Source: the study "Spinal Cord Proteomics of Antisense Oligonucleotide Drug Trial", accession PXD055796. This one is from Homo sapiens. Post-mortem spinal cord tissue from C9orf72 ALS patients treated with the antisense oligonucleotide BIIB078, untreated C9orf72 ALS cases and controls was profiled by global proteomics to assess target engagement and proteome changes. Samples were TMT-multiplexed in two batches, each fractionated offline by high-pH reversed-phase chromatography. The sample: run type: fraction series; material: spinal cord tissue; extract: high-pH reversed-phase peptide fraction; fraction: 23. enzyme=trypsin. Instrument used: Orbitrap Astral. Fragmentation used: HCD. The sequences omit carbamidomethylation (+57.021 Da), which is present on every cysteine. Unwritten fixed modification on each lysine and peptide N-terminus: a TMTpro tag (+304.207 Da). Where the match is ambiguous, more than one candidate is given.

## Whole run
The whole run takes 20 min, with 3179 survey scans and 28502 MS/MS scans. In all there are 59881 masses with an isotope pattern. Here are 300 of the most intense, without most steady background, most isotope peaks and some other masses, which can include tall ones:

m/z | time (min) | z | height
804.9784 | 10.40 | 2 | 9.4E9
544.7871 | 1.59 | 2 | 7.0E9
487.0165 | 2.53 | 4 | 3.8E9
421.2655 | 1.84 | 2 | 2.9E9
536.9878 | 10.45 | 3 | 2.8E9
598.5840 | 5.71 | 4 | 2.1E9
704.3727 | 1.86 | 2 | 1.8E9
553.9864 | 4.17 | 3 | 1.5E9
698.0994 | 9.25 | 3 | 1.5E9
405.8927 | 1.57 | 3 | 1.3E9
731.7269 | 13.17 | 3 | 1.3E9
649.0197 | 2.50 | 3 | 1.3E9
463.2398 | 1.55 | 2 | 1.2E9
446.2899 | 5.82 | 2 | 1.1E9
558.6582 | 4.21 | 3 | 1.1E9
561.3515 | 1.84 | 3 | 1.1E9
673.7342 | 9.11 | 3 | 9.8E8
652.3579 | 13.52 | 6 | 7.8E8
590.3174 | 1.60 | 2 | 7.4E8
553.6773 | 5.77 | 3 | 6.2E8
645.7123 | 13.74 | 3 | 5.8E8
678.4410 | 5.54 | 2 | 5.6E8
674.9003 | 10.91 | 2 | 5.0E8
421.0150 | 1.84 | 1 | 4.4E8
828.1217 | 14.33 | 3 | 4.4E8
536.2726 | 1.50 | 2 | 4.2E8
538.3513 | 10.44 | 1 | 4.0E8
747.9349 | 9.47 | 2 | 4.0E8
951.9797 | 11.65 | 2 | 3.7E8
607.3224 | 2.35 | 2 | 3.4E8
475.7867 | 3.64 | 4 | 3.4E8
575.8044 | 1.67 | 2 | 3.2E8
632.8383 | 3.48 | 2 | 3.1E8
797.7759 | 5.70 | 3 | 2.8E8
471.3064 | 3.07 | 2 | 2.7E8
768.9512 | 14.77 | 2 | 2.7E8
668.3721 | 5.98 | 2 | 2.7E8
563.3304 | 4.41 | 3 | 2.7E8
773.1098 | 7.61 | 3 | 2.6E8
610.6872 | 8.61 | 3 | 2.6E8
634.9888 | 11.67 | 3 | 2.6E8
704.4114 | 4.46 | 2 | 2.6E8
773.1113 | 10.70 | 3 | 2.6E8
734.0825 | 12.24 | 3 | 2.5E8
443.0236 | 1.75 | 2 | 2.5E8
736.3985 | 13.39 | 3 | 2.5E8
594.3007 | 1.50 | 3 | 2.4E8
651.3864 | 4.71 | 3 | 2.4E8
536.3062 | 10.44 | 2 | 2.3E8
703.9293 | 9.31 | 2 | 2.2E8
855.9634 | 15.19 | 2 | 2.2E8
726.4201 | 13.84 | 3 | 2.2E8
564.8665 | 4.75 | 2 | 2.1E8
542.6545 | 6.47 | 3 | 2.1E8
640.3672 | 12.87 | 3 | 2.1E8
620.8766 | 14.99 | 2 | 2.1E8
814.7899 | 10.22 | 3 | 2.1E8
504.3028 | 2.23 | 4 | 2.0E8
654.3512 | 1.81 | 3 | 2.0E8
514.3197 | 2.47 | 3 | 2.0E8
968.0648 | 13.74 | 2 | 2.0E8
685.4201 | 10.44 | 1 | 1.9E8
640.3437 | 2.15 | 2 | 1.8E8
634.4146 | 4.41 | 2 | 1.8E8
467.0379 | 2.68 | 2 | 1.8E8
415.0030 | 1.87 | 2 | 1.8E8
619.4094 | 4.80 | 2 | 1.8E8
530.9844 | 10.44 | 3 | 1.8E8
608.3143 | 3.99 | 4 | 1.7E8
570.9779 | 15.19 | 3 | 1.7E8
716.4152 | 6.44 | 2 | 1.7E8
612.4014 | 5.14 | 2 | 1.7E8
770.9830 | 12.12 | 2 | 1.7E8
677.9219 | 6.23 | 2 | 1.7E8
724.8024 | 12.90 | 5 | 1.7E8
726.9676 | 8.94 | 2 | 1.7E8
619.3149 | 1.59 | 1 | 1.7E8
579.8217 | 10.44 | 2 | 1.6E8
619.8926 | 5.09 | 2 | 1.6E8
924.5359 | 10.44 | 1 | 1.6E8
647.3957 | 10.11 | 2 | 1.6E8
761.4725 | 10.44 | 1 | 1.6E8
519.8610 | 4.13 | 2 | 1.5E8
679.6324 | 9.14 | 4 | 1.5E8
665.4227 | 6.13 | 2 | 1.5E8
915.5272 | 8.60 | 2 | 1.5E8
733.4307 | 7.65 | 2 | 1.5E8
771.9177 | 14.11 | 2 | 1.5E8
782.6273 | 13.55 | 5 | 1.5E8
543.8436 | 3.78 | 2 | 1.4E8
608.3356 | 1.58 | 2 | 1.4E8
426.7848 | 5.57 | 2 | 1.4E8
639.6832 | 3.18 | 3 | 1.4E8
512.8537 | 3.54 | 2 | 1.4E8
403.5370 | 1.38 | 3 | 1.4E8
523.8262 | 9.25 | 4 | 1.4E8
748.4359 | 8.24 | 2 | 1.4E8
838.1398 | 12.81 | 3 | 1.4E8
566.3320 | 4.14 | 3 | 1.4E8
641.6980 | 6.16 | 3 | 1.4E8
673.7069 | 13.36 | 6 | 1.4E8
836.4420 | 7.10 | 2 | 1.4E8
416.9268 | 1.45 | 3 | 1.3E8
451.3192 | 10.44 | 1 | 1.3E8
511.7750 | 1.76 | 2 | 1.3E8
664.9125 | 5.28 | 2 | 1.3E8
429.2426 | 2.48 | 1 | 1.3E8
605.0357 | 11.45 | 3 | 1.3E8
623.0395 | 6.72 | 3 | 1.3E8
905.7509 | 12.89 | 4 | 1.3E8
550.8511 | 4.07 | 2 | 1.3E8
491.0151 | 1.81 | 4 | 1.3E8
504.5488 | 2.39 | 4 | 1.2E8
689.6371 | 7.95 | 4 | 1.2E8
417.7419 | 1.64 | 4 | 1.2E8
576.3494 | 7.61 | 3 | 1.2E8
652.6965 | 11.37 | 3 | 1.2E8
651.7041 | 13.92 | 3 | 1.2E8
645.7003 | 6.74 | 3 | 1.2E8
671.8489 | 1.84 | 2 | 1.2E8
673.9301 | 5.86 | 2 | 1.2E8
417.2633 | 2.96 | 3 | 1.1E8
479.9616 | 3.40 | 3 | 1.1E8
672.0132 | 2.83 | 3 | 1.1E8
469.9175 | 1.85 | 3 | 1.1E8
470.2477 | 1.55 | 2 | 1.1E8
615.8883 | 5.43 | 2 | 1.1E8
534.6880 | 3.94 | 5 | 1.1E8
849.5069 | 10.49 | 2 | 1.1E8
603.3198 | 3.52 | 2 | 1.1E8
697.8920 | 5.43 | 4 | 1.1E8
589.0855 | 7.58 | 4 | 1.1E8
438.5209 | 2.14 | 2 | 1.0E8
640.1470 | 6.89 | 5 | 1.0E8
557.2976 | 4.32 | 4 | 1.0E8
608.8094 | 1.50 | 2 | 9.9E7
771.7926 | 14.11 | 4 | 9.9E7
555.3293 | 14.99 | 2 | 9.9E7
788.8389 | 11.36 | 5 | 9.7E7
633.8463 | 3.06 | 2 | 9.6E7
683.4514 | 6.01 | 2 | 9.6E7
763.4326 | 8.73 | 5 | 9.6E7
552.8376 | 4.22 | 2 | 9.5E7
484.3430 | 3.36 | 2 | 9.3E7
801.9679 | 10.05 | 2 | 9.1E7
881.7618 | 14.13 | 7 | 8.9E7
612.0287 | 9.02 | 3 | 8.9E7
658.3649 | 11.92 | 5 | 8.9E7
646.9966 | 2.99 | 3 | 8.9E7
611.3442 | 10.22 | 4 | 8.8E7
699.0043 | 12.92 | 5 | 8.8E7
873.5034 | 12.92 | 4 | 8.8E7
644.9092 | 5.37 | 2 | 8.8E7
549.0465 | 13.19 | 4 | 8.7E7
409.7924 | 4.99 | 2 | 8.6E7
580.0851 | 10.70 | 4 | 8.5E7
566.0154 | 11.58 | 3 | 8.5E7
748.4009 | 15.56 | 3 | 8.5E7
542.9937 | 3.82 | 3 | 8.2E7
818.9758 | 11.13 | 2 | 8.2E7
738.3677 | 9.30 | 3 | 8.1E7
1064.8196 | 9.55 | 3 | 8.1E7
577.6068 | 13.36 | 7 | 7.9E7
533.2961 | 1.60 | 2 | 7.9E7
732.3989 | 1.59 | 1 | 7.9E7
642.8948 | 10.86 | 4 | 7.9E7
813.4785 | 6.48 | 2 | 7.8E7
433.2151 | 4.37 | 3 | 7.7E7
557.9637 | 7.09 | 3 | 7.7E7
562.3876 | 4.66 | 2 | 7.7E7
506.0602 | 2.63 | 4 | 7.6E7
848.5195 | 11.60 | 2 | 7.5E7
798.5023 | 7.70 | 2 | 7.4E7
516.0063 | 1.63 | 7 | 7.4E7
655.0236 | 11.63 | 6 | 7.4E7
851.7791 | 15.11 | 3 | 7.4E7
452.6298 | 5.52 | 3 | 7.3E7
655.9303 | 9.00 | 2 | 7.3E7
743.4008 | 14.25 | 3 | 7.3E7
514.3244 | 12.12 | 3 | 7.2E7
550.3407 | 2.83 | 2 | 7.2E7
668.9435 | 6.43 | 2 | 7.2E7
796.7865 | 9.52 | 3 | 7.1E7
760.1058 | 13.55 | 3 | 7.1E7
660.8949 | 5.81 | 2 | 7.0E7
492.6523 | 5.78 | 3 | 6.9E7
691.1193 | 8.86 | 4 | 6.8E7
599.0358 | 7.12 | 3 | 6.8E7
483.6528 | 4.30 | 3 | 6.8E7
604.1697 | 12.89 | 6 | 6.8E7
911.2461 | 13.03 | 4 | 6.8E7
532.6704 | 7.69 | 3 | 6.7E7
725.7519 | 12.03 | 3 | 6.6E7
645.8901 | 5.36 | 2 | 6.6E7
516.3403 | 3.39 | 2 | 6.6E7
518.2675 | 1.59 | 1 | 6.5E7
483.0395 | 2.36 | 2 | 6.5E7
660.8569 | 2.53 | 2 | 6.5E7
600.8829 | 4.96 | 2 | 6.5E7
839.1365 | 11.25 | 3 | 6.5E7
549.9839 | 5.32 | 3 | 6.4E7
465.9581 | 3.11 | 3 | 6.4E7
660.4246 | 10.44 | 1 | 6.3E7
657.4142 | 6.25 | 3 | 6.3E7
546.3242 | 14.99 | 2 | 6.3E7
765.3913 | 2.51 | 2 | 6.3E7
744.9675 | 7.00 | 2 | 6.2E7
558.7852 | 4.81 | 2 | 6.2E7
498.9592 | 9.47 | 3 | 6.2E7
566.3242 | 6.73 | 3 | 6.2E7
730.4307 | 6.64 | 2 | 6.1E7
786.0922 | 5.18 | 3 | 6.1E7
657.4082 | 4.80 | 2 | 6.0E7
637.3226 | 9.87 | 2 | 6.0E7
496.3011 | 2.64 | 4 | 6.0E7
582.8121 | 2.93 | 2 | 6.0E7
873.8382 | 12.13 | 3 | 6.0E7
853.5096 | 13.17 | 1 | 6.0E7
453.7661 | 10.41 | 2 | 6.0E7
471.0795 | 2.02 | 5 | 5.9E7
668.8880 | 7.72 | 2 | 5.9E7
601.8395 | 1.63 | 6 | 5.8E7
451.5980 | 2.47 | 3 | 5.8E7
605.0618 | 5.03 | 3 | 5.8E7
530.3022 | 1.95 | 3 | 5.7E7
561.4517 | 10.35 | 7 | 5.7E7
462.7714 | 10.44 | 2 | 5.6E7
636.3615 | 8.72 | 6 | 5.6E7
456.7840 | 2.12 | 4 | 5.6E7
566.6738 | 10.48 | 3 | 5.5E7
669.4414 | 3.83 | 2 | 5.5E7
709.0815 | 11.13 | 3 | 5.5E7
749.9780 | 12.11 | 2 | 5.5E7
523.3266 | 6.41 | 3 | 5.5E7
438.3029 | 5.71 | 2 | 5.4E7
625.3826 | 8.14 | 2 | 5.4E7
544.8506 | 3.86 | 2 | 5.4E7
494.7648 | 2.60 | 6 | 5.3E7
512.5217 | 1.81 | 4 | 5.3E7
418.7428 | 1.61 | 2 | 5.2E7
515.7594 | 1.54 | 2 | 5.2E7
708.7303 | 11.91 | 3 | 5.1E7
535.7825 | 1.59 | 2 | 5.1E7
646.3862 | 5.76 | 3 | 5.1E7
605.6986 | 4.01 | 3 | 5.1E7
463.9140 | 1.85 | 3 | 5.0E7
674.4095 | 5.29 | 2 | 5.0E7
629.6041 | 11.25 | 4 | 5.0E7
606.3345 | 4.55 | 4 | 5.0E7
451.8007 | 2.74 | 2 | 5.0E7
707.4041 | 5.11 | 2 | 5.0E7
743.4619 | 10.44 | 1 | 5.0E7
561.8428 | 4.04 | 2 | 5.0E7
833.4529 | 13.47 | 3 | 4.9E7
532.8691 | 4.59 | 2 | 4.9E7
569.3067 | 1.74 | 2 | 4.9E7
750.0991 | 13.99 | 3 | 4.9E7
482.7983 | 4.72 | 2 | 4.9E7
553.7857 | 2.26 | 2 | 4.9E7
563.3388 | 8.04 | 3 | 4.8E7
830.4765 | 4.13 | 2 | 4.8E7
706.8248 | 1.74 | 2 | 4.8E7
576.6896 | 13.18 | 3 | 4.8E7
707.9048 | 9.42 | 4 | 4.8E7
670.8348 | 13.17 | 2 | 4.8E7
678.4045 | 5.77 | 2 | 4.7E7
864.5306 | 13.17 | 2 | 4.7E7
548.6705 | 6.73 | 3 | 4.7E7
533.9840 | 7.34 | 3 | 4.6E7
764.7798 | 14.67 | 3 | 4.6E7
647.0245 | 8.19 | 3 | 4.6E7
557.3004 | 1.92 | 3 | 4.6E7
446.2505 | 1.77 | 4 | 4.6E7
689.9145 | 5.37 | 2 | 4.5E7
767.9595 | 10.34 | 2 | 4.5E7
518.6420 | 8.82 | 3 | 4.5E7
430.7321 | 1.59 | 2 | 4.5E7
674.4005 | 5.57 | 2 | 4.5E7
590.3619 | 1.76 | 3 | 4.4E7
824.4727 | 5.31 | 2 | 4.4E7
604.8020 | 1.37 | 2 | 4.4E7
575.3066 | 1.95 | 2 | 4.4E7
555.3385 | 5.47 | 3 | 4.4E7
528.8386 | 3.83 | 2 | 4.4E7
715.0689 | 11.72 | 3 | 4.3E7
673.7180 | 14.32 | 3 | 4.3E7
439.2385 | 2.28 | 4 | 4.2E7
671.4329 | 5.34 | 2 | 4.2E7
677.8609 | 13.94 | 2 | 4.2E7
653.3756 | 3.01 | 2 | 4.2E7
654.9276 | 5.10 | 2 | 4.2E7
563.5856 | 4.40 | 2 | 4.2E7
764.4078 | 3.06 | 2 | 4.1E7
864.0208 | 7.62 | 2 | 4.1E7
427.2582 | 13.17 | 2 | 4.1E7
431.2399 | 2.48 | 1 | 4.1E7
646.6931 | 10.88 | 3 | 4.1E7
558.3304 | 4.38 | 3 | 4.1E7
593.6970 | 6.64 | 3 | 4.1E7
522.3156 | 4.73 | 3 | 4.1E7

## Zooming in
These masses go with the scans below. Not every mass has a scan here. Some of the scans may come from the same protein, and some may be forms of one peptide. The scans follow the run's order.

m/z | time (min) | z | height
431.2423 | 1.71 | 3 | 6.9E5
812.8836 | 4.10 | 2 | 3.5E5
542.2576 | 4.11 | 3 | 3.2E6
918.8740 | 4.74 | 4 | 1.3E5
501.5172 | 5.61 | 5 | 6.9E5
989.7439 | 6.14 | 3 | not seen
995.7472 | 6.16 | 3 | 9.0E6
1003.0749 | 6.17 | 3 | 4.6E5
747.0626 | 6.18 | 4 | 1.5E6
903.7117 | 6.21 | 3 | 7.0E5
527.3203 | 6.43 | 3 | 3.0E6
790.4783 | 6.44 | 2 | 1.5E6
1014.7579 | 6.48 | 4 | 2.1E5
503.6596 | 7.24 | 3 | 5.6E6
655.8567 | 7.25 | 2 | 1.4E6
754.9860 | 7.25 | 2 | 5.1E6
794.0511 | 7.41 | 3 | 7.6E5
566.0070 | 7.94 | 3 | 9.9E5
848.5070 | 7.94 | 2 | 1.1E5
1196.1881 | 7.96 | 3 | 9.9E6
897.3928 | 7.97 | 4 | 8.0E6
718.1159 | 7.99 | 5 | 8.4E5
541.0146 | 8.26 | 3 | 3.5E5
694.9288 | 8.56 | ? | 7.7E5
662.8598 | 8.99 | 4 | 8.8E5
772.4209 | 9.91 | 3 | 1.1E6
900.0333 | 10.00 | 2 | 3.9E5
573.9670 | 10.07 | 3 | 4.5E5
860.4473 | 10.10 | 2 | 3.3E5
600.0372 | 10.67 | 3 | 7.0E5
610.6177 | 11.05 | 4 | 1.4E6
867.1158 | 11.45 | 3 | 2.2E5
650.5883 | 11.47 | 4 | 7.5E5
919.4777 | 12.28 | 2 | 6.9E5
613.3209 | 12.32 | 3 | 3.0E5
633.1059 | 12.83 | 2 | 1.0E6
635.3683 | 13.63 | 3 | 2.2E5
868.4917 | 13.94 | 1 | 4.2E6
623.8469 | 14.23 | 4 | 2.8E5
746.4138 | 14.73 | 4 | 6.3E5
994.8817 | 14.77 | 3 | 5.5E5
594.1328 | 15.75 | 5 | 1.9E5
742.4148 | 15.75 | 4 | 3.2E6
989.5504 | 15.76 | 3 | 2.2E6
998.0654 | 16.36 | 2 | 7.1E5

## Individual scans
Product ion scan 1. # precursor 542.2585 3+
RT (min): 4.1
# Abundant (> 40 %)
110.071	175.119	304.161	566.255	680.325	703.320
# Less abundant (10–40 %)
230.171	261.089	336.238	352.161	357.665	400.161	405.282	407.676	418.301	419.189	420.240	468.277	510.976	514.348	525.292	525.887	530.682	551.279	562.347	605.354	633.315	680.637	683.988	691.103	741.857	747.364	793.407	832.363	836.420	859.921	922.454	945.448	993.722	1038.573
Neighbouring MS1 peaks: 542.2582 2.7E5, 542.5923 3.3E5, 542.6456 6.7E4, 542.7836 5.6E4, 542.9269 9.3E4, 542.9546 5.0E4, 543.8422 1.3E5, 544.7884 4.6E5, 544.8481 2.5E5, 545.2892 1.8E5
Interpretation: DMELEHFDER [firm, 99%]
Protein: Serine/threonine-protein kinase DCLK1 (DCLK1, O15075)
Fragment matches:
H immonium: 110.07
y1: 175.12
internal ME: 261.09
y2: 304.16
y5^2: 352.16
internal HFD: 400.16
y6-H2O^2: 407.68
y3: 419.19
b1: 420.24
b2: 551.28
y4: 566.26
b3: 680.33
y5: 703.32
b4: 793.41
y6: 832.36
b5: 922.45
y7: 945.45

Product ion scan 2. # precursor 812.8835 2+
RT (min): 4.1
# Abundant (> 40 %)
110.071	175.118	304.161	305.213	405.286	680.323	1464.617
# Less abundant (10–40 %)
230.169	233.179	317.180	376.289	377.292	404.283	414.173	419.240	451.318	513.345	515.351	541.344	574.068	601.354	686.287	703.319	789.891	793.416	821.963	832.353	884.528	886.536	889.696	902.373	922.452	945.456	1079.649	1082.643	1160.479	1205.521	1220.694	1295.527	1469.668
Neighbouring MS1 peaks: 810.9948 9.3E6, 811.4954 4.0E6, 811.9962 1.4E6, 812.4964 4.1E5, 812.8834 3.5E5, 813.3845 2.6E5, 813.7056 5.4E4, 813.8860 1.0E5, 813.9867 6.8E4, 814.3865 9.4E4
The same neutral mass as scan 1, at another charge and at about the same time. Shared peaks include that scan's b3, b4, b5, y1, y2, y5 and y6.
Interpretation: DMELEHFDER [firm, 99%]
Protein: Serine/threonine-protein kinase DCLK1 (DCLK1, O15075)
Fragment matches:
H immonium: 110.07
y1: 175.12
y2: 304.16
whole tag: 305.21
internal EHF: 414.17
b3: 680.32
y5-NH3: 686.29
y5: 703.32
b4: 793.42
y6: 832.35
b5: 922.45
y9: 1205.52

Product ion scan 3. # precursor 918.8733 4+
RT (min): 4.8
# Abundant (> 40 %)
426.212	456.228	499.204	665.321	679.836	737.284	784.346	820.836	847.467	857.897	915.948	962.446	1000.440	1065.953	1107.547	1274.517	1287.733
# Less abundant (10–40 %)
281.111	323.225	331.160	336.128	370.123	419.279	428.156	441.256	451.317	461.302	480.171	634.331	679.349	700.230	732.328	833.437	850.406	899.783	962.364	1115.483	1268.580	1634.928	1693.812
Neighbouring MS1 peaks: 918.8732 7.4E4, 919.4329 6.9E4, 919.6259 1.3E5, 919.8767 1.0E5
Interpretation: CPTDCSSRGLCVDGECVCEEPYTGEDCR [tentative, 60%]; something else [tentative, 40%]
Protein: Tenascin-R (TNR, Q92752), if the peptide is right
Fragment matches:
y4-H2O^2: 281.11
y8^2: 499.20
y6: 737.28
b8: 1268.58

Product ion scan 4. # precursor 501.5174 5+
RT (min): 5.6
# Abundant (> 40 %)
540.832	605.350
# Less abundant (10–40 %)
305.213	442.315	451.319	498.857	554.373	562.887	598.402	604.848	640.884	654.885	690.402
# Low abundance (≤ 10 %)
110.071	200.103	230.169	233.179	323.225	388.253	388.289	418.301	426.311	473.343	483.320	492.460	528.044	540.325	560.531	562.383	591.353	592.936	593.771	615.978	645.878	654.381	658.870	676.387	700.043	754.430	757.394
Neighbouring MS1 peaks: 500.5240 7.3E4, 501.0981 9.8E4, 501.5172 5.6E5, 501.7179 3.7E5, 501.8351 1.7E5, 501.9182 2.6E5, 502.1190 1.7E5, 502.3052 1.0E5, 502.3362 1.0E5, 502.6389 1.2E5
Interpretation: LKDDEVAQLKK [firm, 99%]
Protein: L-lactate dehydrogenase B chain (LDHB, P07195)
Fragment matches:
internal AQ: 200.10
whole tag: 305.21
b1: 418.30
y2^2: 442.32
y1: 451.32
b3^2: 483.32
y3^2: 498.86
b4^2: 540.83
y4-NH3^2: 554.37
y4^2: 562.89
y5^2: 598.40
b5^2: 605.35
b6-H2O^2: 645.88
b6^2: 654.89
b7^2: 690.40
b8^2: 754.43

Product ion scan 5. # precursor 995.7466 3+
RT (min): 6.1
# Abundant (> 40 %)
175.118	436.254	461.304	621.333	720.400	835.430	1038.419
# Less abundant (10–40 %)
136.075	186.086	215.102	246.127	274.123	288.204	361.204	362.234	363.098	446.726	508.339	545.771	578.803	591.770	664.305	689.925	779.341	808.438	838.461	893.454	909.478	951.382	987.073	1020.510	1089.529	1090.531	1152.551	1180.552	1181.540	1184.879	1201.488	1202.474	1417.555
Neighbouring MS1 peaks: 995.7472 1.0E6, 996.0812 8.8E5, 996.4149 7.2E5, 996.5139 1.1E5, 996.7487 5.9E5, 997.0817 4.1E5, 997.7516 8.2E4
Interpretation: GVCVDGQCICDSEYSGDDCSELR [firm, 99%]
Protein: Tenascin-R (TNR, Q92752)
Fragment matches:
Y immonium: 136.08
y1: 175.12
internal GQ: 186.09
internal VD: 215.10
internal CI-CO: 246.13
internal CI: 274.12
y2: 288.20
b1: 362.23
internal CDS: 363.10
b2: 461.30
b3: 621.33
y5: 664.31
b4: 720.40
y6: 779.34
b5: 835.43
y8: 951.38
b7: 1020.51
y9: 1038.42
a8: 1152.55
b8: 1180.55
y10: 1201.49
y12: 1417.56

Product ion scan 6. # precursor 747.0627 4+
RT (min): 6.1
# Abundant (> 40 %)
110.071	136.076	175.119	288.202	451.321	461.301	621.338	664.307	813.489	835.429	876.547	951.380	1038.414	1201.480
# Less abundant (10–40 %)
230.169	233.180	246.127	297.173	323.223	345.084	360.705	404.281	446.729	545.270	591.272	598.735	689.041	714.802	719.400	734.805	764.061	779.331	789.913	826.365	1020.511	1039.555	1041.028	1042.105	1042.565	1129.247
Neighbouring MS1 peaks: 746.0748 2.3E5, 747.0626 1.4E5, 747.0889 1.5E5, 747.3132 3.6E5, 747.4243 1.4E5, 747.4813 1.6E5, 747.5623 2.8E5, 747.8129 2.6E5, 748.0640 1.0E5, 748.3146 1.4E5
The same neutral mass as scan 5, at another charge and at about the same time. Recurring here: that scan's b7, y1, y2, y5, y6, y8, y9 and y10.
Interpretation: GVCVDGQCICDSEYSGDDCSELR [firm, 99%]
Protein: Tenascin-R (TNR, Q92752)
Fragment matches:
Y immonium: 136.08
y1: 175.12
y2: 288.20
b2: 461.30
b3: 621.34
y5: 664.31
y6: 779.33
b5: 835.43
y8: 951.38
b7: 1020.51
y9: 1038.41
y10: 1201.48

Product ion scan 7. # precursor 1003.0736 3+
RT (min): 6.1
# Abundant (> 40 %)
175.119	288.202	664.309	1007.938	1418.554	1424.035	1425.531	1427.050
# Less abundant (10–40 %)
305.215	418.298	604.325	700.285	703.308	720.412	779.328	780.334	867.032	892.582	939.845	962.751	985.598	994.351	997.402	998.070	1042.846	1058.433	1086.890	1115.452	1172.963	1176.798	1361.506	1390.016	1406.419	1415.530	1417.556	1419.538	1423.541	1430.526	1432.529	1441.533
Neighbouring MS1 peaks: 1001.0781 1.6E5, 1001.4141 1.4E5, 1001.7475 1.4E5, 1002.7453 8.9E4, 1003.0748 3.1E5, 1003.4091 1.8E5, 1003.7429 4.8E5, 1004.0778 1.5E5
Interpretation: GVCVDGQCICDSEYSGDDCSELR and a sodium ion in place of a proton (+21.982 Da), position not fixed by the fragments [tentative, 40%]; something else [tentative, 60%]
Protein: Tenascin-R (TNR, Q92752), if the peptide is right
Fragment matches:
y1: 175.12
y2: 288.20
whole tag: 305.22
y5: 664.31
y12-H2O^2: 700.29
b4: 720.41
y6: 779.33
y16^2: 994.35
prec-NH3^3: 997.40
y18^2: 1086.89
y12: 1417.56
y12 isotope: 1418.55

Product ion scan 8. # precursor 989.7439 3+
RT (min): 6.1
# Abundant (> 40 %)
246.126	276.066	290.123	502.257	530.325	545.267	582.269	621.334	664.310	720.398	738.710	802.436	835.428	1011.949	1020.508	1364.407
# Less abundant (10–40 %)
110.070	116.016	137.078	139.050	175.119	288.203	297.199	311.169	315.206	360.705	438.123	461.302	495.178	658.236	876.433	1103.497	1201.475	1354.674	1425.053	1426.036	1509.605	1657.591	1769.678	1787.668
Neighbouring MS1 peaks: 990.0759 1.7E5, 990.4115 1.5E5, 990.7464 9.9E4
Interpretation: GVCVDGQCICDS[Dehydrated]EYSGDDCSELR [speculative, 15%]; GVCVDGQCICD[Dehydrated]SEYSGDDCSELR [speculative, 10%]; GVCVDGQCICDSE[Dehydrated]YSGDDCSELR [speculative, 10%]; something else [fair, 65%]
Positional isomers that this scan does not fully resolve.
Protein: Tenascin-R (TNR, Q92752), if the peptide is right
Fragment matches for the leading candidate:
y1: 175.12
y2: 288.20
b2: 461.30
b3: 621.33
y5: 664.31
b4: 720.40
b5: 835.43
b7: 1020.51
y10: 1201.48
y15-H2O: 1769.68
y15: 1787.67

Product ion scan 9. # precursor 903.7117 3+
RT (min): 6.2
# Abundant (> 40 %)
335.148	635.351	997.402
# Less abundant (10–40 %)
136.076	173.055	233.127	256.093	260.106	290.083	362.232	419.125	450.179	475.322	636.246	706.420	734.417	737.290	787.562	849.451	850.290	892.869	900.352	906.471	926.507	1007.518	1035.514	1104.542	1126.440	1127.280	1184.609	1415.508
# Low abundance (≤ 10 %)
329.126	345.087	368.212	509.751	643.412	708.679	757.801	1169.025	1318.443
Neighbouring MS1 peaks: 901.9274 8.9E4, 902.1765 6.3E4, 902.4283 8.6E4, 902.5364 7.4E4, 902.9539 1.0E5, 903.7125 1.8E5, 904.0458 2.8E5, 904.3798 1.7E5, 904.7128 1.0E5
Interpretation: GLCVDGECVCEEPYTGEDCR [firm, 99%]
Protein: Tenascin-R (TNR, Q92752)
Fragment matches:
Y immonium: 136.08
internal DG: 173.06
internal CV: 260.11
internal EC: 290.08
y2: 335.15
b1: 362.23
internal CEE: 419.13
y3: 450.18
b2: 475.32
b3: 635.35
y5: 636.25
b4: 734.42
y6: 737.29
y12^2: 757.80
b5: 849.45
y7: 900.35
b6: 906.47
y8: 997.40
a7: 1007.52
b7: 1035.51
y9: 1126.44
y11: 1415.51

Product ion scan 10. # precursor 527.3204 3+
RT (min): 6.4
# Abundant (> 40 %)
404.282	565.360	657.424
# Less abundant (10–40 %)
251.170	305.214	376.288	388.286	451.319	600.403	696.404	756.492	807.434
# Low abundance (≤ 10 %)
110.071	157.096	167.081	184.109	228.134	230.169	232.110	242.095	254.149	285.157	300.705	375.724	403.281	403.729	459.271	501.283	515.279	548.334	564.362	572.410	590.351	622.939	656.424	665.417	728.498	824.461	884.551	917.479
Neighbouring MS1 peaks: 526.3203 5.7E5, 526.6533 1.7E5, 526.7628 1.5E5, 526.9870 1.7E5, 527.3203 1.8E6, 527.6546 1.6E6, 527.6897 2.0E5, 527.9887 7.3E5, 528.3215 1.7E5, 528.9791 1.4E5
Interpretation: VPVGVQMNK [firm, 99%]
Protein: Embigin (EMB, Q6PCB8)
Fragment matches:
internal VG: 157.10
internal VQ: 228.13
internal PVG: 254.15
internal GVQ: 285.16
whole tag: 305.21
a1: 376.29
b1: 404.28
y1: 451.32
y2-NH3: 548.33
y2: 565.36
a3: 572.41
b3: 600.40
b4: 657.42
y3: 696.40
a5: 728.50
b5: 756.49
y4-NH3: 807.43
y4: 824.46
b6: 884.55

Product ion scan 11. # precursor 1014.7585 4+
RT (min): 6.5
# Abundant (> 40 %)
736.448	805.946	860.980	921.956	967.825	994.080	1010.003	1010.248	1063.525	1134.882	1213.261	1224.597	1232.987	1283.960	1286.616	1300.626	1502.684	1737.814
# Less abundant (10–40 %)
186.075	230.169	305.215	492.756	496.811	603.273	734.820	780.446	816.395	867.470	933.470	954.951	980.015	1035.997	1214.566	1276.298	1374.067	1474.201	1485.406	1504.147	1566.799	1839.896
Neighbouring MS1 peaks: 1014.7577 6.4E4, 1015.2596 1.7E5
Interpretation: DKEEAEEEEAAEEEEAAKEESEEAK selected as M+1 [tentative, 50%]; something else [tentative, 50%]
Protein: Neurofilament light polypeptide (NEFL, P07196), if the peptide is right
Fragment matches:
whole tag: 305.22
y4: 780.45
y9-H2O^2: 805.95
y5: 867.47
prec-H2O^4: 1010.00
prec-NH3^4: 1010.25
b20^3: 1063.53
b11: 1839.90

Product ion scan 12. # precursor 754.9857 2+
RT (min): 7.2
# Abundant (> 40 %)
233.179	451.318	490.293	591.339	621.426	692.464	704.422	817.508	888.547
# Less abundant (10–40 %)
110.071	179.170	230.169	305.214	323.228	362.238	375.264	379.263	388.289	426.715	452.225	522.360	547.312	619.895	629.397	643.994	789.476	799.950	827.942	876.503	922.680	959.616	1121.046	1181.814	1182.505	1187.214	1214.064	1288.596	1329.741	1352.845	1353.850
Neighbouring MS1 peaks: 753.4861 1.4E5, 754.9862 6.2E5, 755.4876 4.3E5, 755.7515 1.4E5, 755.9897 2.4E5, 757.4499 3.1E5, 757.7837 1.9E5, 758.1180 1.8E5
Interpretation: GQTLLAVAK [firm, 99%]
Protein: Leucine-rich alpha-2-glycoprotein (LRG1, P02750)
Fragment matches:
whole tag: 305.21
b1: 362.24
y1: 451.32
b2: 490.29
y2: 522.36
b3: 591.34
y3: 621.43
y4: 692.46
b4: 704.42
b5: 817.51
b6: 888.55

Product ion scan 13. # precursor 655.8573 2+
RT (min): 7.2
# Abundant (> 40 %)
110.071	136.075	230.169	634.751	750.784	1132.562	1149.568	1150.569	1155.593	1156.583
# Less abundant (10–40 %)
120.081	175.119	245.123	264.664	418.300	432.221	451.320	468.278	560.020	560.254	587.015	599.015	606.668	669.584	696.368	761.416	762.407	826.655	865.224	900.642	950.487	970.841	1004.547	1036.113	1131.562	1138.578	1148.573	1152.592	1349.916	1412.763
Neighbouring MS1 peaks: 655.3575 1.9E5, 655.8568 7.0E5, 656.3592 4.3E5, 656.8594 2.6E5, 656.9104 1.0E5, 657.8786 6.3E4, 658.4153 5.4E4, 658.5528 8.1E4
Interpretation: YFFTSVSR [firm, 99%]
Protein: HLA class I histocompatibility antigen, A alpha chain (HLA-A, P04439)
Fragment matches:
F immonium: 120.08
Y immonium: 136.08
y1: 175.12
y2-NH3: 245.12
b1: 468.28
y6: 696.37
b3: 762.41
b5: 950.49

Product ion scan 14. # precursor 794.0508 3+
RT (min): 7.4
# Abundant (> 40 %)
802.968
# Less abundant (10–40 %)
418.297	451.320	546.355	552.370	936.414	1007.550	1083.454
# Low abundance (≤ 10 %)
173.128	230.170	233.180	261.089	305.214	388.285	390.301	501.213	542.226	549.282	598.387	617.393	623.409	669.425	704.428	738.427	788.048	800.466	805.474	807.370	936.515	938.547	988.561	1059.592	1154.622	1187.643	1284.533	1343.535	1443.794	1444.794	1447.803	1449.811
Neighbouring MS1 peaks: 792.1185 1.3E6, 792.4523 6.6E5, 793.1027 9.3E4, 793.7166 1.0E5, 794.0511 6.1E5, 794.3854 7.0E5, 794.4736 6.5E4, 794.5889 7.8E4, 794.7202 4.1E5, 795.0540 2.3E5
Interpretation: DEEEEM[Oxidation]MEVSLDATK [firm, 99%]
Protein: Tenascin-R (TNR, Q92752)
Fragment matches:
whole tag: 305.21
y1: 451.32
b2: 549.28
y2: 552.37
y3: 623.41
y4: 738.43
prec-H2O^3: 788.05
b4: 807.37
b5: 936.41
y6: 938.55
b6: 1083.45
b8: 1343.54

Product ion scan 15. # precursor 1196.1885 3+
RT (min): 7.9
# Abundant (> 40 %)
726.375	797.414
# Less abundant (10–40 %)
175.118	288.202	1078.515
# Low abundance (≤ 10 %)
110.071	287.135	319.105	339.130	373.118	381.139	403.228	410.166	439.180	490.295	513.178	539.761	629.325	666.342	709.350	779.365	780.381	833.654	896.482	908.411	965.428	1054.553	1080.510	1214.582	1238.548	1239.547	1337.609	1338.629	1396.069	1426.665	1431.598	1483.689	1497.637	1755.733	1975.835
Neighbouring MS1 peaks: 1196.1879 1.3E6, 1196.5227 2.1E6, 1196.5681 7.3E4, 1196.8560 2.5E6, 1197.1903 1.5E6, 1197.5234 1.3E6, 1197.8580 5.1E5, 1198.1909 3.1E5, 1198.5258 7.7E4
Interpretation: GQCEEGLCVCEEGYQGPDCSAVAPPEDLR [firm, 99%]
Protein: Tenascin-R (TNR, Q92752)
Fragment matches:
y1: 175.12
y2: 288.20
internal CSA: 319.11
internal PDC: 373.12
y3: 403.23
internal PPED: 439.18
b2: 490.30
y5: 629.33
y6-NH3: 709.35
y6: 726.38
b4: 779.37
y7-NH3: 780.38
y7: 797.41
y8: 896.48
b5: 908.41
b6: 965.43
y10: 1054.55
b7: 1078.52
y11: 1214.58
b8: 1238.55
b8 isotope: 1239.55
b9: 1337.61
y25-NH3^2: 1396.07
y13: 1426.67
y14: 1483.69
b10: 1497.64
b12: 1755.73
b14: 1975.84

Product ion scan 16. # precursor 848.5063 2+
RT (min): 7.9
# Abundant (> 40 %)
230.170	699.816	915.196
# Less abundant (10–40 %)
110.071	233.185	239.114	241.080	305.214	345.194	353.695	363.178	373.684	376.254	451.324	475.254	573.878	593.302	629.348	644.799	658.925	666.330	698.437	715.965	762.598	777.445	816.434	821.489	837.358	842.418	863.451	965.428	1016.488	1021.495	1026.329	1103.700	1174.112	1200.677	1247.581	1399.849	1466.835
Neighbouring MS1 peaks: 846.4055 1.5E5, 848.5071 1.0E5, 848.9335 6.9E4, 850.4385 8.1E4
Interpretation: AGCIQLALNK [good, 90%]
Protein: Sacsin (SACS, Q9NZJ4)
Fragment matches:
whole tag: 305.21
b1: 376.25
y1: 451.32
b3: 593.30
b5-H2O: 816.43
y7: 1103.70

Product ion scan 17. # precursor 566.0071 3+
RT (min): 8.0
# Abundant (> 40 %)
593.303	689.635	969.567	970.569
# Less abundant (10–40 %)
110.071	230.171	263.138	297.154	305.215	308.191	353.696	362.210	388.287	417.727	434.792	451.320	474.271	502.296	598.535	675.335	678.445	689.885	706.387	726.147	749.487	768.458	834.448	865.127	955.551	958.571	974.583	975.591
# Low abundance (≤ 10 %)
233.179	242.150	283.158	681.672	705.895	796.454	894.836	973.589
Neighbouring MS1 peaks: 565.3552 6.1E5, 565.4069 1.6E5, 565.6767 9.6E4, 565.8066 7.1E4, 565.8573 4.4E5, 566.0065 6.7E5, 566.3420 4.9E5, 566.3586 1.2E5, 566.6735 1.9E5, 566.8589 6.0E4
Interpretation: AGCIQLALNK [firm, 99%]
Protein: Sacsin (SACS, Q9NZJ4)
Fragment matches:
whole tag: 305.22
y1: 451.32
b3: 593.30
y3: 678.45
b4: 706.39
y4: 749.49
b5: 834.45
y6-NH3: 973.59

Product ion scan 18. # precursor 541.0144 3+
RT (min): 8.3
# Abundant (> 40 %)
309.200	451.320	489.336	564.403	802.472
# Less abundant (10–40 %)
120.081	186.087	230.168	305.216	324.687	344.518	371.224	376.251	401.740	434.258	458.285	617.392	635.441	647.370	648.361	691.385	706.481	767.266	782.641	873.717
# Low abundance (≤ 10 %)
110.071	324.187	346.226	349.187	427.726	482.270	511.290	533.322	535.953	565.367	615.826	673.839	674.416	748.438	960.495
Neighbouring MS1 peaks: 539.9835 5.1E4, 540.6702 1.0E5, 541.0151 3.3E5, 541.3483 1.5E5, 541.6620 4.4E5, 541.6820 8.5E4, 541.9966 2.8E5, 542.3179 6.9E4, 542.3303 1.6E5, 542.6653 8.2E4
Interpretation: ALQGQLAALK [firm, 99%]
Protein: Centrosomal protein of 104 kDa (CEP104, O60308)
Fragment matches:
internal QG: 186.09
whole tag: 305.22
b1: 376.25
y1: 451.32
b2: 489.34
y2: 564.40
b3: 617.39
y3: 635.44
b4: 674.42
y4: 706.48
b5: 802.47

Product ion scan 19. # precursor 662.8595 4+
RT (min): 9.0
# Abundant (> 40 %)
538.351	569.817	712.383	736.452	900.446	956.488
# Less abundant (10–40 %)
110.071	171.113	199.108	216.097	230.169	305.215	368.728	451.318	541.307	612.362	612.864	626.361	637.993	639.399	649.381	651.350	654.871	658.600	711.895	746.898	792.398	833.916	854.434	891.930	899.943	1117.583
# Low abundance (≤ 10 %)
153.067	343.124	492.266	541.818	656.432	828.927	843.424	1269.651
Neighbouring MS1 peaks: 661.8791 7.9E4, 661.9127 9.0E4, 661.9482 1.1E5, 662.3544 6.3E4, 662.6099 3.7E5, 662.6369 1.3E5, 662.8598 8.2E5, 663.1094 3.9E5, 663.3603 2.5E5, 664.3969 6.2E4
Interpretation: RYPNVFGIGDCTNLPTSK selected as M+1 [firm, 99%]
Protein: Sulfide:quinone oxidoreductase, mitochondrial (SQOR, Q9Y6N5)
Fragment matches:
internal GI: 171.11
internal PT: 199.11
internal TN: 216.10
whole tag: 305.22
y4^2: 368.73
y1: 451.32
y2: 538.35
b6^2: 541.31
b7^2: 569.82
b8^2: 626.36
y3: 639.40
b9^2: 654.87
b10^2: 712.38
y4: 736.45
b11^2: 792.40
b12-H2O^2: 833.92
b13^2: 899.94
b13^2 isotope: 900.45
b14^2: 956.49

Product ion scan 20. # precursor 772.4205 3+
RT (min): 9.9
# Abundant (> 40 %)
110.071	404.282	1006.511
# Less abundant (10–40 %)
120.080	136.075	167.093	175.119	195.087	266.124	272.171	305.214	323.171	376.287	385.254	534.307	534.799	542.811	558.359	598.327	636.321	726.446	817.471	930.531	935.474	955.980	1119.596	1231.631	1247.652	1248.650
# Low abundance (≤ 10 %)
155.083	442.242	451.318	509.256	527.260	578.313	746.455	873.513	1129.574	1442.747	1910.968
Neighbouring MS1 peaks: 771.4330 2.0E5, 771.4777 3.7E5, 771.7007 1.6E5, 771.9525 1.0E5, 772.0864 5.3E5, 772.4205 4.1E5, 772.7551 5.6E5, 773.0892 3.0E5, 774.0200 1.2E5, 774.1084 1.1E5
Interpretation: VPGPAFGHQIAYCNLLPR selected as M+1 [firm, 99%]
Protein: Plexin-D1 (PLXND1, Q9Y4D7)
Fragment matches:
H immonium: 110.07
F immonium: 120.08
Y immonium: 136.08
internal GH-CO: 167.09
y1: 175.12
internal GH: 195.09
internal HQ: 266.12
y2: 272.17
whole tag: 305.21
internal PGPA: 323.17
a1: 376.29
y3: 385.25
b1: 404.28
internal PGPAFG: 527.26
b8^2: 534.31
b3: 558.36
b9^2: 598.33
b5: 726.45
b6: 873.51
b7: 930.53
y7: 935.47
y17^2: 955.98
y8: 1006.51
y9: 1119.60
y10: 1247.65
y10 isotope: 1248.65
y17: 1910.97

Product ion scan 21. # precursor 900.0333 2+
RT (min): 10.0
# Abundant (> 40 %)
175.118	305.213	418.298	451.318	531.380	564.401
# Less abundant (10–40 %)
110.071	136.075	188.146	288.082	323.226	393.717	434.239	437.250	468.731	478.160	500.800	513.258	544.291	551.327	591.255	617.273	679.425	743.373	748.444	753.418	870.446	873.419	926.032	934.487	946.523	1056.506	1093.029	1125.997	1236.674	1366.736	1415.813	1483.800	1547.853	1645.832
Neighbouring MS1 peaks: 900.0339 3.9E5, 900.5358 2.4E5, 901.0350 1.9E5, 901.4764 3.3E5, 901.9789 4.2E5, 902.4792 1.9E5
Interpretation: LLLNTTCDLK [fair, 70%]; LLINTTCDLK [speculative, 30%]
I/L variants: identical fragment masses.
Protein: Mitogen-activated protein kinase 1 (MAPK1, P28482) (or a close relative)
Fragment matches for the leading candidate:
whole tag: 305.21
b1: 418.30
y1: 451.32
internal TTCD: 478.16
b2: 531.38
y2: 564.40
y3: 679.43

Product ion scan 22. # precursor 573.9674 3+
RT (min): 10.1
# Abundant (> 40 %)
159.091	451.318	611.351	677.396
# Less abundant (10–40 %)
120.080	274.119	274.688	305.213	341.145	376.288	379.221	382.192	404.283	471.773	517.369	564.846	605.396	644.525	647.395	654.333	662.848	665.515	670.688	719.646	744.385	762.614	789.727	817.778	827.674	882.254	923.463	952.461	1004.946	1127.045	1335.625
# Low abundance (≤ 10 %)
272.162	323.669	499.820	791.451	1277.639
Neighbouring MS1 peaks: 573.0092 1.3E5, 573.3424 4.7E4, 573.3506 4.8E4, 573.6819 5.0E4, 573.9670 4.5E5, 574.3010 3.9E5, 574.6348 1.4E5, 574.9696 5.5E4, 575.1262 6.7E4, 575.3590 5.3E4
Interpretation: VLCMDWCK [firm, 99%]
Protein: Guanine nucleotide-binding protein subunit beta-5 (GNB5, O14775)
Fragment matches:
W immonium: 159.09
internal LC: 274.12
whole tag: 305.21
a1: 376.29
b1: 404.28
y1: 451.32
b2: 517.37
y2: 611.35
b3: 677.40
b5: 923.46

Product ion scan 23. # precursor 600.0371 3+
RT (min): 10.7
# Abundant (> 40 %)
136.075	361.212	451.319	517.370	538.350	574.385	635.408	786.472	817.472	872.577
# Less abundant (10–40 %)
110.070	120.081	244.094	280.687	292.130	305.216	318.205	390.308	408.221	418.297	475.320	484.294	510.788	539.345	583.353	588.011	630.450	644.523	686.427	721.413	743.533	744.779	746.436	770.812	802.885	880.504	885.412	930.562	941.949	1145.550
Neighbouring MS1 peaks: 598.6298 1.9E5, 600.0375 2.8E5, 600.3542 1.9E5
Interpretation: IVILEYQPSK [firm, 99%]
Protein: Splicing factor 3B subunit 3 (SF3B3, Q15393)
Fragment matches:
Y immonium: 136.08
internal YQ: 292.13
whole tag: 305.22
y3^2: 318.21
b1: 418.30
y1: 451.32
b2: 517.37
y2: 538.35
b3: 630.45
y3: 635.41
b4: 743.53
y4-NH3: 746.44
b5: 872.58

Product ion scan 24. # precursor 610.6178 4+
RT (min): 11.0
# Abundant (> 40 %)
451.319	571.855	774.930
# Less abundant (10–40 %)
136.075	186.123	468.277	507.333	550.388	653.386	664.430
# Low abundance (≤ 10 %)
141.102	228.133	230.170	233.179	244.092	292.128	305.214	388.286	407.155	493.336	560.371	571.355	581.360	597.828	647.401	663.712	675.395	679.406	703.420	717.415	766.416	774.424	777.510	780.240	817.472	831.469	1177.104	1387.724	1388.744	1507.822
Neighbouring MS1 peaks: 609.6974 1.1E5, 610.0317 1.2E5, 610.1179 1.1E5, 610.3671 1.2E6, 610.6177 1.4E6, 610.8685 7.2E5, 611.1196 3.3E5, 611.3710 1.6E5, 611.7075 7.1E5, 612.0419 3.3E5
Interpretation: YLKEYQDLLNVK selected as M+1 [firm, 99%]
Protein: Neurofilament light polypeptide (NEFL, P07196)
Fragment matches:
Y immonium: 136.08
internal LN: 228.13
internal QD: 244.09
internal YQ: 292.13
whole tag: 305.21
internal YQD: 407.16
y1: 451.32
b1: 468.28
b3^2: 507.33
y2: 550.39
b4^2: 571.86
b2: 581.36
y3-NH3: 647.40
b5^2: 653.39
y3: 664.43
b6^2: 717.42
b7-NH3^2: 766.42
b7^2: 774.93
y4: 777.51
b8^2: 831.47

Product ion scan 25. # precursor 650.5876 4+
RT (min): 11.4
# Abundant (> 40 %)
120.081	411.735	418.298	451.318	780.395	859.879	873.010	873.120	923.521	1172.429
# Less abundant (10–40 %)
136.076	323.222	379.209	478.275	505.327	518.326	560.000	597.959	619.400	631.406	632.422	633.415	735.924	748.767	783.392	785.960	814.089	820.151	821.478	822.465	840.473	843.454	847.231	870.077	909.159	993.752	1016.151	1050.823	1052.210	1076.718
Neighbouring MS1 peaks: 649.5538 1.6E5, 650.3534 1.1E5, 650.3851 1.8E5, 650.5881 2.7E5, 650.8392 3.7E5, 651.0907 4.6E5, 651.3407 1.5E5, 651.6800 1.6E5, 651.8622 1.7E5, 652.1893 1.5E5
Interpretation: LSFTSVGSITSGYSQSSQVFGR [good, 90%]
Protein: Neurofilament light polypeptide (NEFL, P07196)
Fragment matches:
F immonium: 120.08
Y immonium: 136.08
y3: 379.21
b1: 418.30
y4: 478.28
b2: 505.33
y7: 780.40
b5-H2O: 822.47
b5: 840.47

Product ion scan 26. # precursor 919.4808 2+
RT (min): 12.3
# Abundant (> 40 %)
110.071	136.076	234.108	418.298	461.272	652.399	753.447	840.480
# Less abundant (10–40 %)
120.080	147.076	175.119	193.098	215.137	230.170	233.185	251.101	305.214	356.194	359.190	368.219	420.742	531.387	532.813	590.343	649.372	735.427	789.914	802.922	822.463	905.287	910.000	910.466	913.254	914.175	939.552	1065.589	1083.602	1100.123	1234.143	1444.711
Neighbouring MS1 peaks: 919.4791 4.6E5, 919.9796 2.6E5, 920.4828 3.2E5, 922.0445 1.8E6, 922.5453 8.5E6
Interpretation: LSFTSVGSITSGYSQ [firm, 99%]
Protein: Neurofilament light polypeptide (NEFL, P07196)
Fragment matches:
F immonium: 120.08
Y immonium: 136.08
y1: 147.08
internal IT: 215.14
y2: 234.11
internal YS: 251.10
whole tag: 305.21
internal GSIT: 359.19
b1: 418.30
b3: 652.40
b4: 753.45
b5-H2O: 822.46
b5: 840.48
prec-H2O^2: 910.47
b6: 939.55
b8-H2O: 1065.59
b8: 1083.60

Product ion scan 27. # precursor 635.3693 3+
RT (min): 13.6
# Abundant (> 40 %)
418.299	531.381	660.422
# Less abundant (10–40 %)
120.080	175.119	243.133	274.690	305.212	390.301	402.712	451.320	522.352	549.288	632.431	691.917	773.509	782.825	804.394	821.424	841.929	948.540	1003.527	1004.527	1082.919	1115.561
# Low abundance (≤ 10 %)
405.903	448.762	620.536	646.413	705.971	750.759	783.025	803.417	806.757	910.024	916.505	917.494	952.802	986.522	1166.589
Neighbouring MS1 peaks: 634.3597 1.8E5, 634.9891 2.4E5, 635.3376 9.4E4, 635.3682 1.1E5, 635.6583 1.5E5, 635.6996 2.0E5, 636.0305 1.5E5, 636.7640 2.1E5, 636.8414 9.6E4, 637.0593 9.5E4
Interpretation: LLELQS[Dehydrated]IGTNNFLR [tentative, 55%]; LLELQSIGT[Dehydrated]NNFLR [speculative, 20%]; something else [speculative, 25%]
Positional isomers that this scan does not fully resolve.
Protein: Mitochondrial proton/calcium exchanger protein (LETM1, O95202), if the peptide is right
Fragment matches for the leading candidate:
F immonium: 120.08
y1: 175.12
internal LE: 243.13
whole tag: 305.21
a1: 390.30
b1: 418.30
b2: 531.38
a3: 632.43
b3: 660.42
b4: 773.51
y7-H2O: 803.42
y7-NH3: 804.39
y7: 821.42
y8-H2O: 916.51
y8-NH3: 917.49
y9: 1003.53

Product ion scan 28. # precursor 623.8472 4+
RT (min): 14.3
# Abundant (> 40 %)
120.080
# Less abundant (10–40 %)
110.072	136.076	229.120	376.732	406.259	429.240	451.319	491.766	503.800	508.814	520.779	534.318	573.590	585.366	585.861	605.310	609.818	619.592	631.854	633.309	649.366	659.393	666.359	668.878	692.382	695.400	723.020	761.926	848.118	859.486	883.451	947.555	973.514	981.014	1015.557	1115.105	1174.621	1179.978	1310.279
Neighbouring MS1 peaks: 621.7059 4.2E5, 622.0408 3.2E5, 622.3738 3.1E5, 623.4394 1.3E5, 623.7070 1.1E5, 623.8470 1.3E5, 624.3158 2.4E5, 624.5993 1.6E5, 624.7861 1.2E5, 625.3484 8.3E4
Interpretation: TQFSDVLDLYLGTHFK [good, 90%]
Protein: Sacsin (SACS, Q9NZJ4)
Fragment matches:
H immonium: 110.07
F immonium: 120.08
Y immonium: 136.08
b1: 406.26
y1: 451.32
y6^2: 503.80
b2: 534.32
prec-NH3^4: 619.59
b5: 883.45

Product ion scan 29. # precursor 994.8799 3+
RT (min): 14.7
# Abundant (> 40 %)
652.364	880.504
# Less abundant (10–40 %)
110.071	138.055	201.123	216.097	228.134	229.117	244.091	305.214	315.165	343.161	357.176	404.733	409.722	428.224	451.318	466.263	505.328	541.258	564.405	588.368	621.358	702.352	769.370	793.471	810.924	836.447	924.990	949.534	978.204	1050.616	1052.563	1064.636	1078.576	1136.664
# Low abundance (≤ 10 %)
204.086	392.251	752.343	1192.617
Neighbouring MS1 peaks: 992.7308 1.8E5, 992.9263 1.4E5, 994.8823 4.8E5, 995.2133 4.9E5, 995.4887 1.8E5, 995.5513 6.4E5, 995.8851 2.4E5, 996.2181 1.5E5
Interpretation: SLM[Oxidation]PSLENLDLSQVAAISNDLK [firm, 99%]
Protein: Neurofilament light polypeptide (NEFL, P07196)
Fragment matches:
internal SL: 201.12
internal SQ: 216.10
internal NL: 228.13
internal LD: 229.12
internal EN: 244.09
whole tag: 305.21
internal SQV: 315.17
internal NLD: 343.16
internal LEN: 357.18
y1: 451.32
b2: 505.33
internal PSLEN: 541.26
y2: 564.41
b3-CH4SO: 588.37
b3: 652.36
y4: 793.47
b5: 836.45
y5: 880.50
b6: 949.53
b7: 1078.58
b8: 1192.62

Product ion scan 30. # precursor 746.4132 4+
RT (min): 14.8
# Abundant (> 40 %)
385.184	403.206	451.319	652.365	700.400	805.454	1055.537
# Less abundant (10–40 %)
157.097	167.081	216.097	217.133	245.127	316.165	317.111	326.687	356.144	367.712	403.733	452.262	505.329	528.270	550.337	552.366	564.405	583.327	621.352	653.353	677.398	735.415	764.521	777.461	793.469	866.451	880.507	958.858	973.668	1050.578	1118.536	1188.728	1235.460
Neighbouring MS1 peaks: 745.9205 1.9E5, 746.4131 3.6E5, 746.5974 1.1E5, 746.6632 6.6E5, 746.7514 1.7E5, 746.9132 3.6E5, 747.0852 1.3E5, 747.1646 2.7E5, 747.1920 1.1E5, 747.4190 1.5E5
The same neutral mass as scan 29, at another charge and at about the same time. Shared peaks include that scan's b2, b3, y1, y2, y4 and y5.
Interpretation: SLM[Oxidation]PSLENLDLSQVAAISNDLK [good, 90%]
Protein: Neurofilament light polypeptide (NEFL, P07196)
Fragment matches:
internal SND: 317.11
y1: 451.32
b2: 505.33
y2: 564.41
b3: 652.37
y4: 793.47
y5: 880.51

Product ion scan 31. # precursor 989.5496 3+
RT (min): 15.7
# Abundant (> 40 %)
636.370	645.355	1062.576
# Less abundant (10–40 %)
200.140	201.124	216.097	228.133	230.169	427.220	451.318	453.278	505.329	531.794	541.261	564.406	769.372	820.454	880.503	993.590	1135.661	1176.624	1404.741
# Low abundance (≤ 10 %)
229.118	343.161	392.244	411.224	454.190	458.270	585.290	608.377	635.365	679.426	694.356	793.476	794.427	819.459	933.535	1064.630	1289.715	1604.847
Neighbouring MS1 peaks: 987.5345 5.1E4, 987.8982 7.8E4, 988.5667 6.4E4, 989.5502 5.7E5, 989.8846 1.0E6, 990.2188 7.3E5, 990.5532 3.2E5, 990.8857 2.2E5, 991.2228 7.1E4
Against scan 29, the neutral mass is about 15.99 Da lighter. The peaks in common include that scan's b2, y1, y2, y4 and y5. Shifted by that mass: scan 29's b3 to 636.37, b5 to 820.45, b6 to 933.54, b7 to 1062.58, b8 to 1176.62.
Interpretation: SLMPSLENLDLSQVAAISNDLK [firm, 99%]
Protein: Neurofilament light polypeptide (NEFL, P07196)
Fragment matches:
internal NL-CO: 200.14
internal SL: 201.12
internal SQ: 216.10
internal NL: 228.13
internal LD: 229.12
internal NLD: 343.16
b1: 392.24
internal PSLE: 427.22
y1: 451.32
b2: 505.33
internal PSLEN: 541.26
y2: 564.41
a3: 608.38
b3: 636.37
y3: 679.43
y4: 793.48
b5: 820.45
y5: 880.50
b6: 933.54
y6: 993.59
b7: 1062.58
y7: 1064.63
y8: 1135.66
b8: 1176.62
b9: 1289.72
b10: 1404.74
b12: 1604.85

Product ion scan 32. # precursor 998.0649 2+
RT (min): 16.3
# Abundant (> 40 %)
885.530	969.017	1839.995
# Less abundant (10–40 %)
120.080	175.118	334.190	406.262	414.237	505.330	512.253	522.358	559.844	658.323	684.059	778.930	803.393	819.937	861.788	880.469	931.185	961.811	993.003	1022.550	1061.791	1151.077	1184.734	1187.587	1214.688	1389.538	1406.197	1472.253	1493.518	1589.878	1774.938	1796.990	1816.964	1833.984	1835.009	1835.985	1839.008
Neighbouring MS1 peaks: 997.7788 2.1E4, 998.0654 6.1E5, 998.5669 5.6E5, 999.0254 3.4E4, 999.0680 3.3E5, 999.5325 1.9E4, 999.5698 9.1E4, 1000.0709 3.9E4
Interpretation: TVFETLDIGWQLLR [good, 90%]
Protein: V-type proton ATPase subunit B, brain isoform (ATP6V1B2, P21281)
Fragment matches:
F immonium: 120.08
y1: 175.12
b1: 406.26
b2: 505.33
y7: 885.53
y10: 1214.69
y13: 1589.88

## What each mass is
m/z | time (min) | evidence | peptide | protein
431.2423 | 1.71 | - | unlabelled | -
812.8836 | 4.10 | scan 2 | DMELEHFDER | DCLK1
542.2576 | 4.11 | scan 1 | DMELEHFDER | DCLK1
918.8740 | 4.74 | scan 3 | CPTDCSSRGLCVDGECVCEEPYTGEDCR (uncertain) | TNR, if the peptide is right
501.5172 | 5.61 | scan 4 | LKDDEVAQLKK | LDHB
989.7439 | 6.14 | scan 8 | GVCVDGQCICDS[Dehydrated]EYSGDDCSELR (only a guess) | TNR, if the peptide is right
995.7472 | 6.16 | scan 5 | GVCVDGQCICDSEYSGDDCSELR | TNR
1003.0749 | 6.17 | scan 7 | GVCVDGQCICDSEYSGDDCSELR with a sodium ion in place of a proton (+21.982 Da); the site is not settled (only a guess) | TNR, if the peptide is right
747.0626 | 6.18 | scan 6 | GVCVDGQCICDSEYSGDDCSELR | TNR
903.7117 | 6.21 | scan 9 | GLCVDGECVCEEPYTGEDCR | TNR
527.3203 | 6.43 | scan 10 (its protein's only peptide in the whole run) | VPVGVQMNK | EMB (rests on one peptide)
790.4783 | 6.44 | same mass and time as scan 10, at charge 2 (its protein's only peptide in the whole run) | VPVGVQMNK | EMB (rests on one peptide)
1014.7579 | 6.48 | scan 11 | DKEEAEEEEAAEEEEAAKEESEEAK selected as M+1 (only a guess) | NEFL, if the peptide is right
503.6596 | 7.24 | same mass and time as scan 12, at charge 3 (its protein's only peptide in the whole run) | GQTLLAVAK | LRG1 (rests on one peptide)
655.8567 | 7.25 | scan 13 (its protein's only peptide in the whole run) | YFFTSVSR | HLA-A (rests on one peptide)
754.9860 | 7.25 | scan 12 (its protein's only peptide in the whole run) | GQTLLAVAK | LRG1 (rests on one peptide)
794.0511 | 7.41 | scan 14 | DEEEEM[Oxidation]MEVSLDATK | TNR
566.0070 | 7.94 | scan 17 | AGCIQLALNK | SACS
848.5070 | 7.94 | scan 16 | AGCIQLALNK | SACS
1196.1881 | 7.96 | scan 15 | GQCEEGLCVCEEGYQGPDCSAVAPPEDLR | TNR
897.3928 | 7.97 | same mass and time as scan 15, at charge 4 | GQCEEGLCVCEEGYQGPDCSAVAPPEDLR | TNR
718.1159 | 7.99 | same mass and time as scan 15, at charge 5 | GQCEEGLCVCEEGYQGPDCSAVAPPEDLR | TNR
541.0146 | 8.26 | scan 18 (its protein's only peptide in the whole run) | ALQGQLAALK | CEP104 (rests on one peptide)
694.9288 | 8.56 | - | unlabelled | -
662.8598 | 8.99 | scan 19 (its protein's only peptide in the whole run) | RYPNVFGIGDCTNLPTSK selected as M+1 | SQOR (rests on one peptide)
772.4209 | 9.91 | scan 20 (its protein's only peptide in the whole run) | VPGPAFGHQIAYCNLLPR selected as M+1 | PLXND1 (rests on one peptide)
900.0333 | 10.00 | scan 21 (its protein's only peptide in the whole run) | LLLNTTCDLK (I or L uncertain) | MAPK1 (or a close relative) (rests on one peptide)
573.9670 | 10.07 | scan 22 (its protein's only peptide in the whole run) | VLCMDWCK | GNB5 (rests on one peptide)
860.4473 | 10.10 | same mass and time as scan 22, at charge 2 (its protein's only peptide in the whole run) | VLCMDWCK | GNB5 (rests on one peptide)
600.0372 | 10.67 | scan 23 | IVILEYQPSK | SF3B3
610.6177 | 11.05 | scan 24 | YLKEYQDLLNVK selected as M+1 | NEFL
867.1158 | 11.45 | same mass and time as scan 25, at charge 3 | LSFTSVGSITSGYSQSSQVFGR | NEFL
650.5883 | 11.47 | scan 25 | LSFTSVGSITSGYSQSSQVFGR | NEFL
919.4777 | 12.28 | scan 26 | LSFTSVGSITSGYSQ | NEFL
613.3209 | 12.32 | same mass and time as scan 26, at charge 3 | LSFTSVGSITSGYSQ | NEFL
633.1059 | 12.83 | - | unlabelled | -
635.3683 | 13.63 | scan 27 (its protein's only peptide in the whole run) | LLELQS[Dehydrated]IGTNNFLR (uncertain) | LETM1, if the peptide is right (rests on one peptide)
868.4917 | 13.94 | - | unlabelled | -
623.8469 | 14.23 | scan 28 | TQFSDVLDLYLGTHFK | SACS
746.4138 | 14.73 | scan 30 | SLM[Oxidation]PSLENLDLSQVAAISNDLK | NEFL
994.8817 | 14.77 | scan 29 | SLM[Oxidation]PSLENLDLSQVAAISNDLK | NEFL
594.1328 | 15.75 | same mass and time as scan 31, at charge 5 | SLMPSLENLDLSQVAAISNDLK | NEFL
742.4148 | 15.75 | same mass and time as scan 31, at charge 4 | SLMPSLENLDLSQVAAISNDLK | NEFL
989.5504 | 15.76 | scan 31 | SLMPSLENLDLSQVAAISNDLK | NEFL
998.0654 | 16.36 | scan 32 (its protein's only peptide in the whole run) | TVFETLDIGWQLLR | ATP6V1B2 (rests on one peptide)

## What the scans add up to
- Scans 5, 6, 9, 14 and 15: 4 peptides of Tenascin-R (TNR, Q92752). These scans cover residues 212-234, 243-262, 305-333 and 812-826 of its 1358 residues. Scans 3, 7 and 8 may belong here too.
- Scans 16, 17 and 28: 2 peptides of Sacsin (SACS, Q9NZJ4). These scans cover residues 2676-2691 and 3327-3336 of its 4579 residues.
- Scans 24, 25, 26, 29, 30 and 31: 4 peptides of Neurofilament light polypeptide (NEFL, P07196). These scans cover residues 63-84, 368-379 and 400-421 of its 543 residues. Scan 11 may belong here too.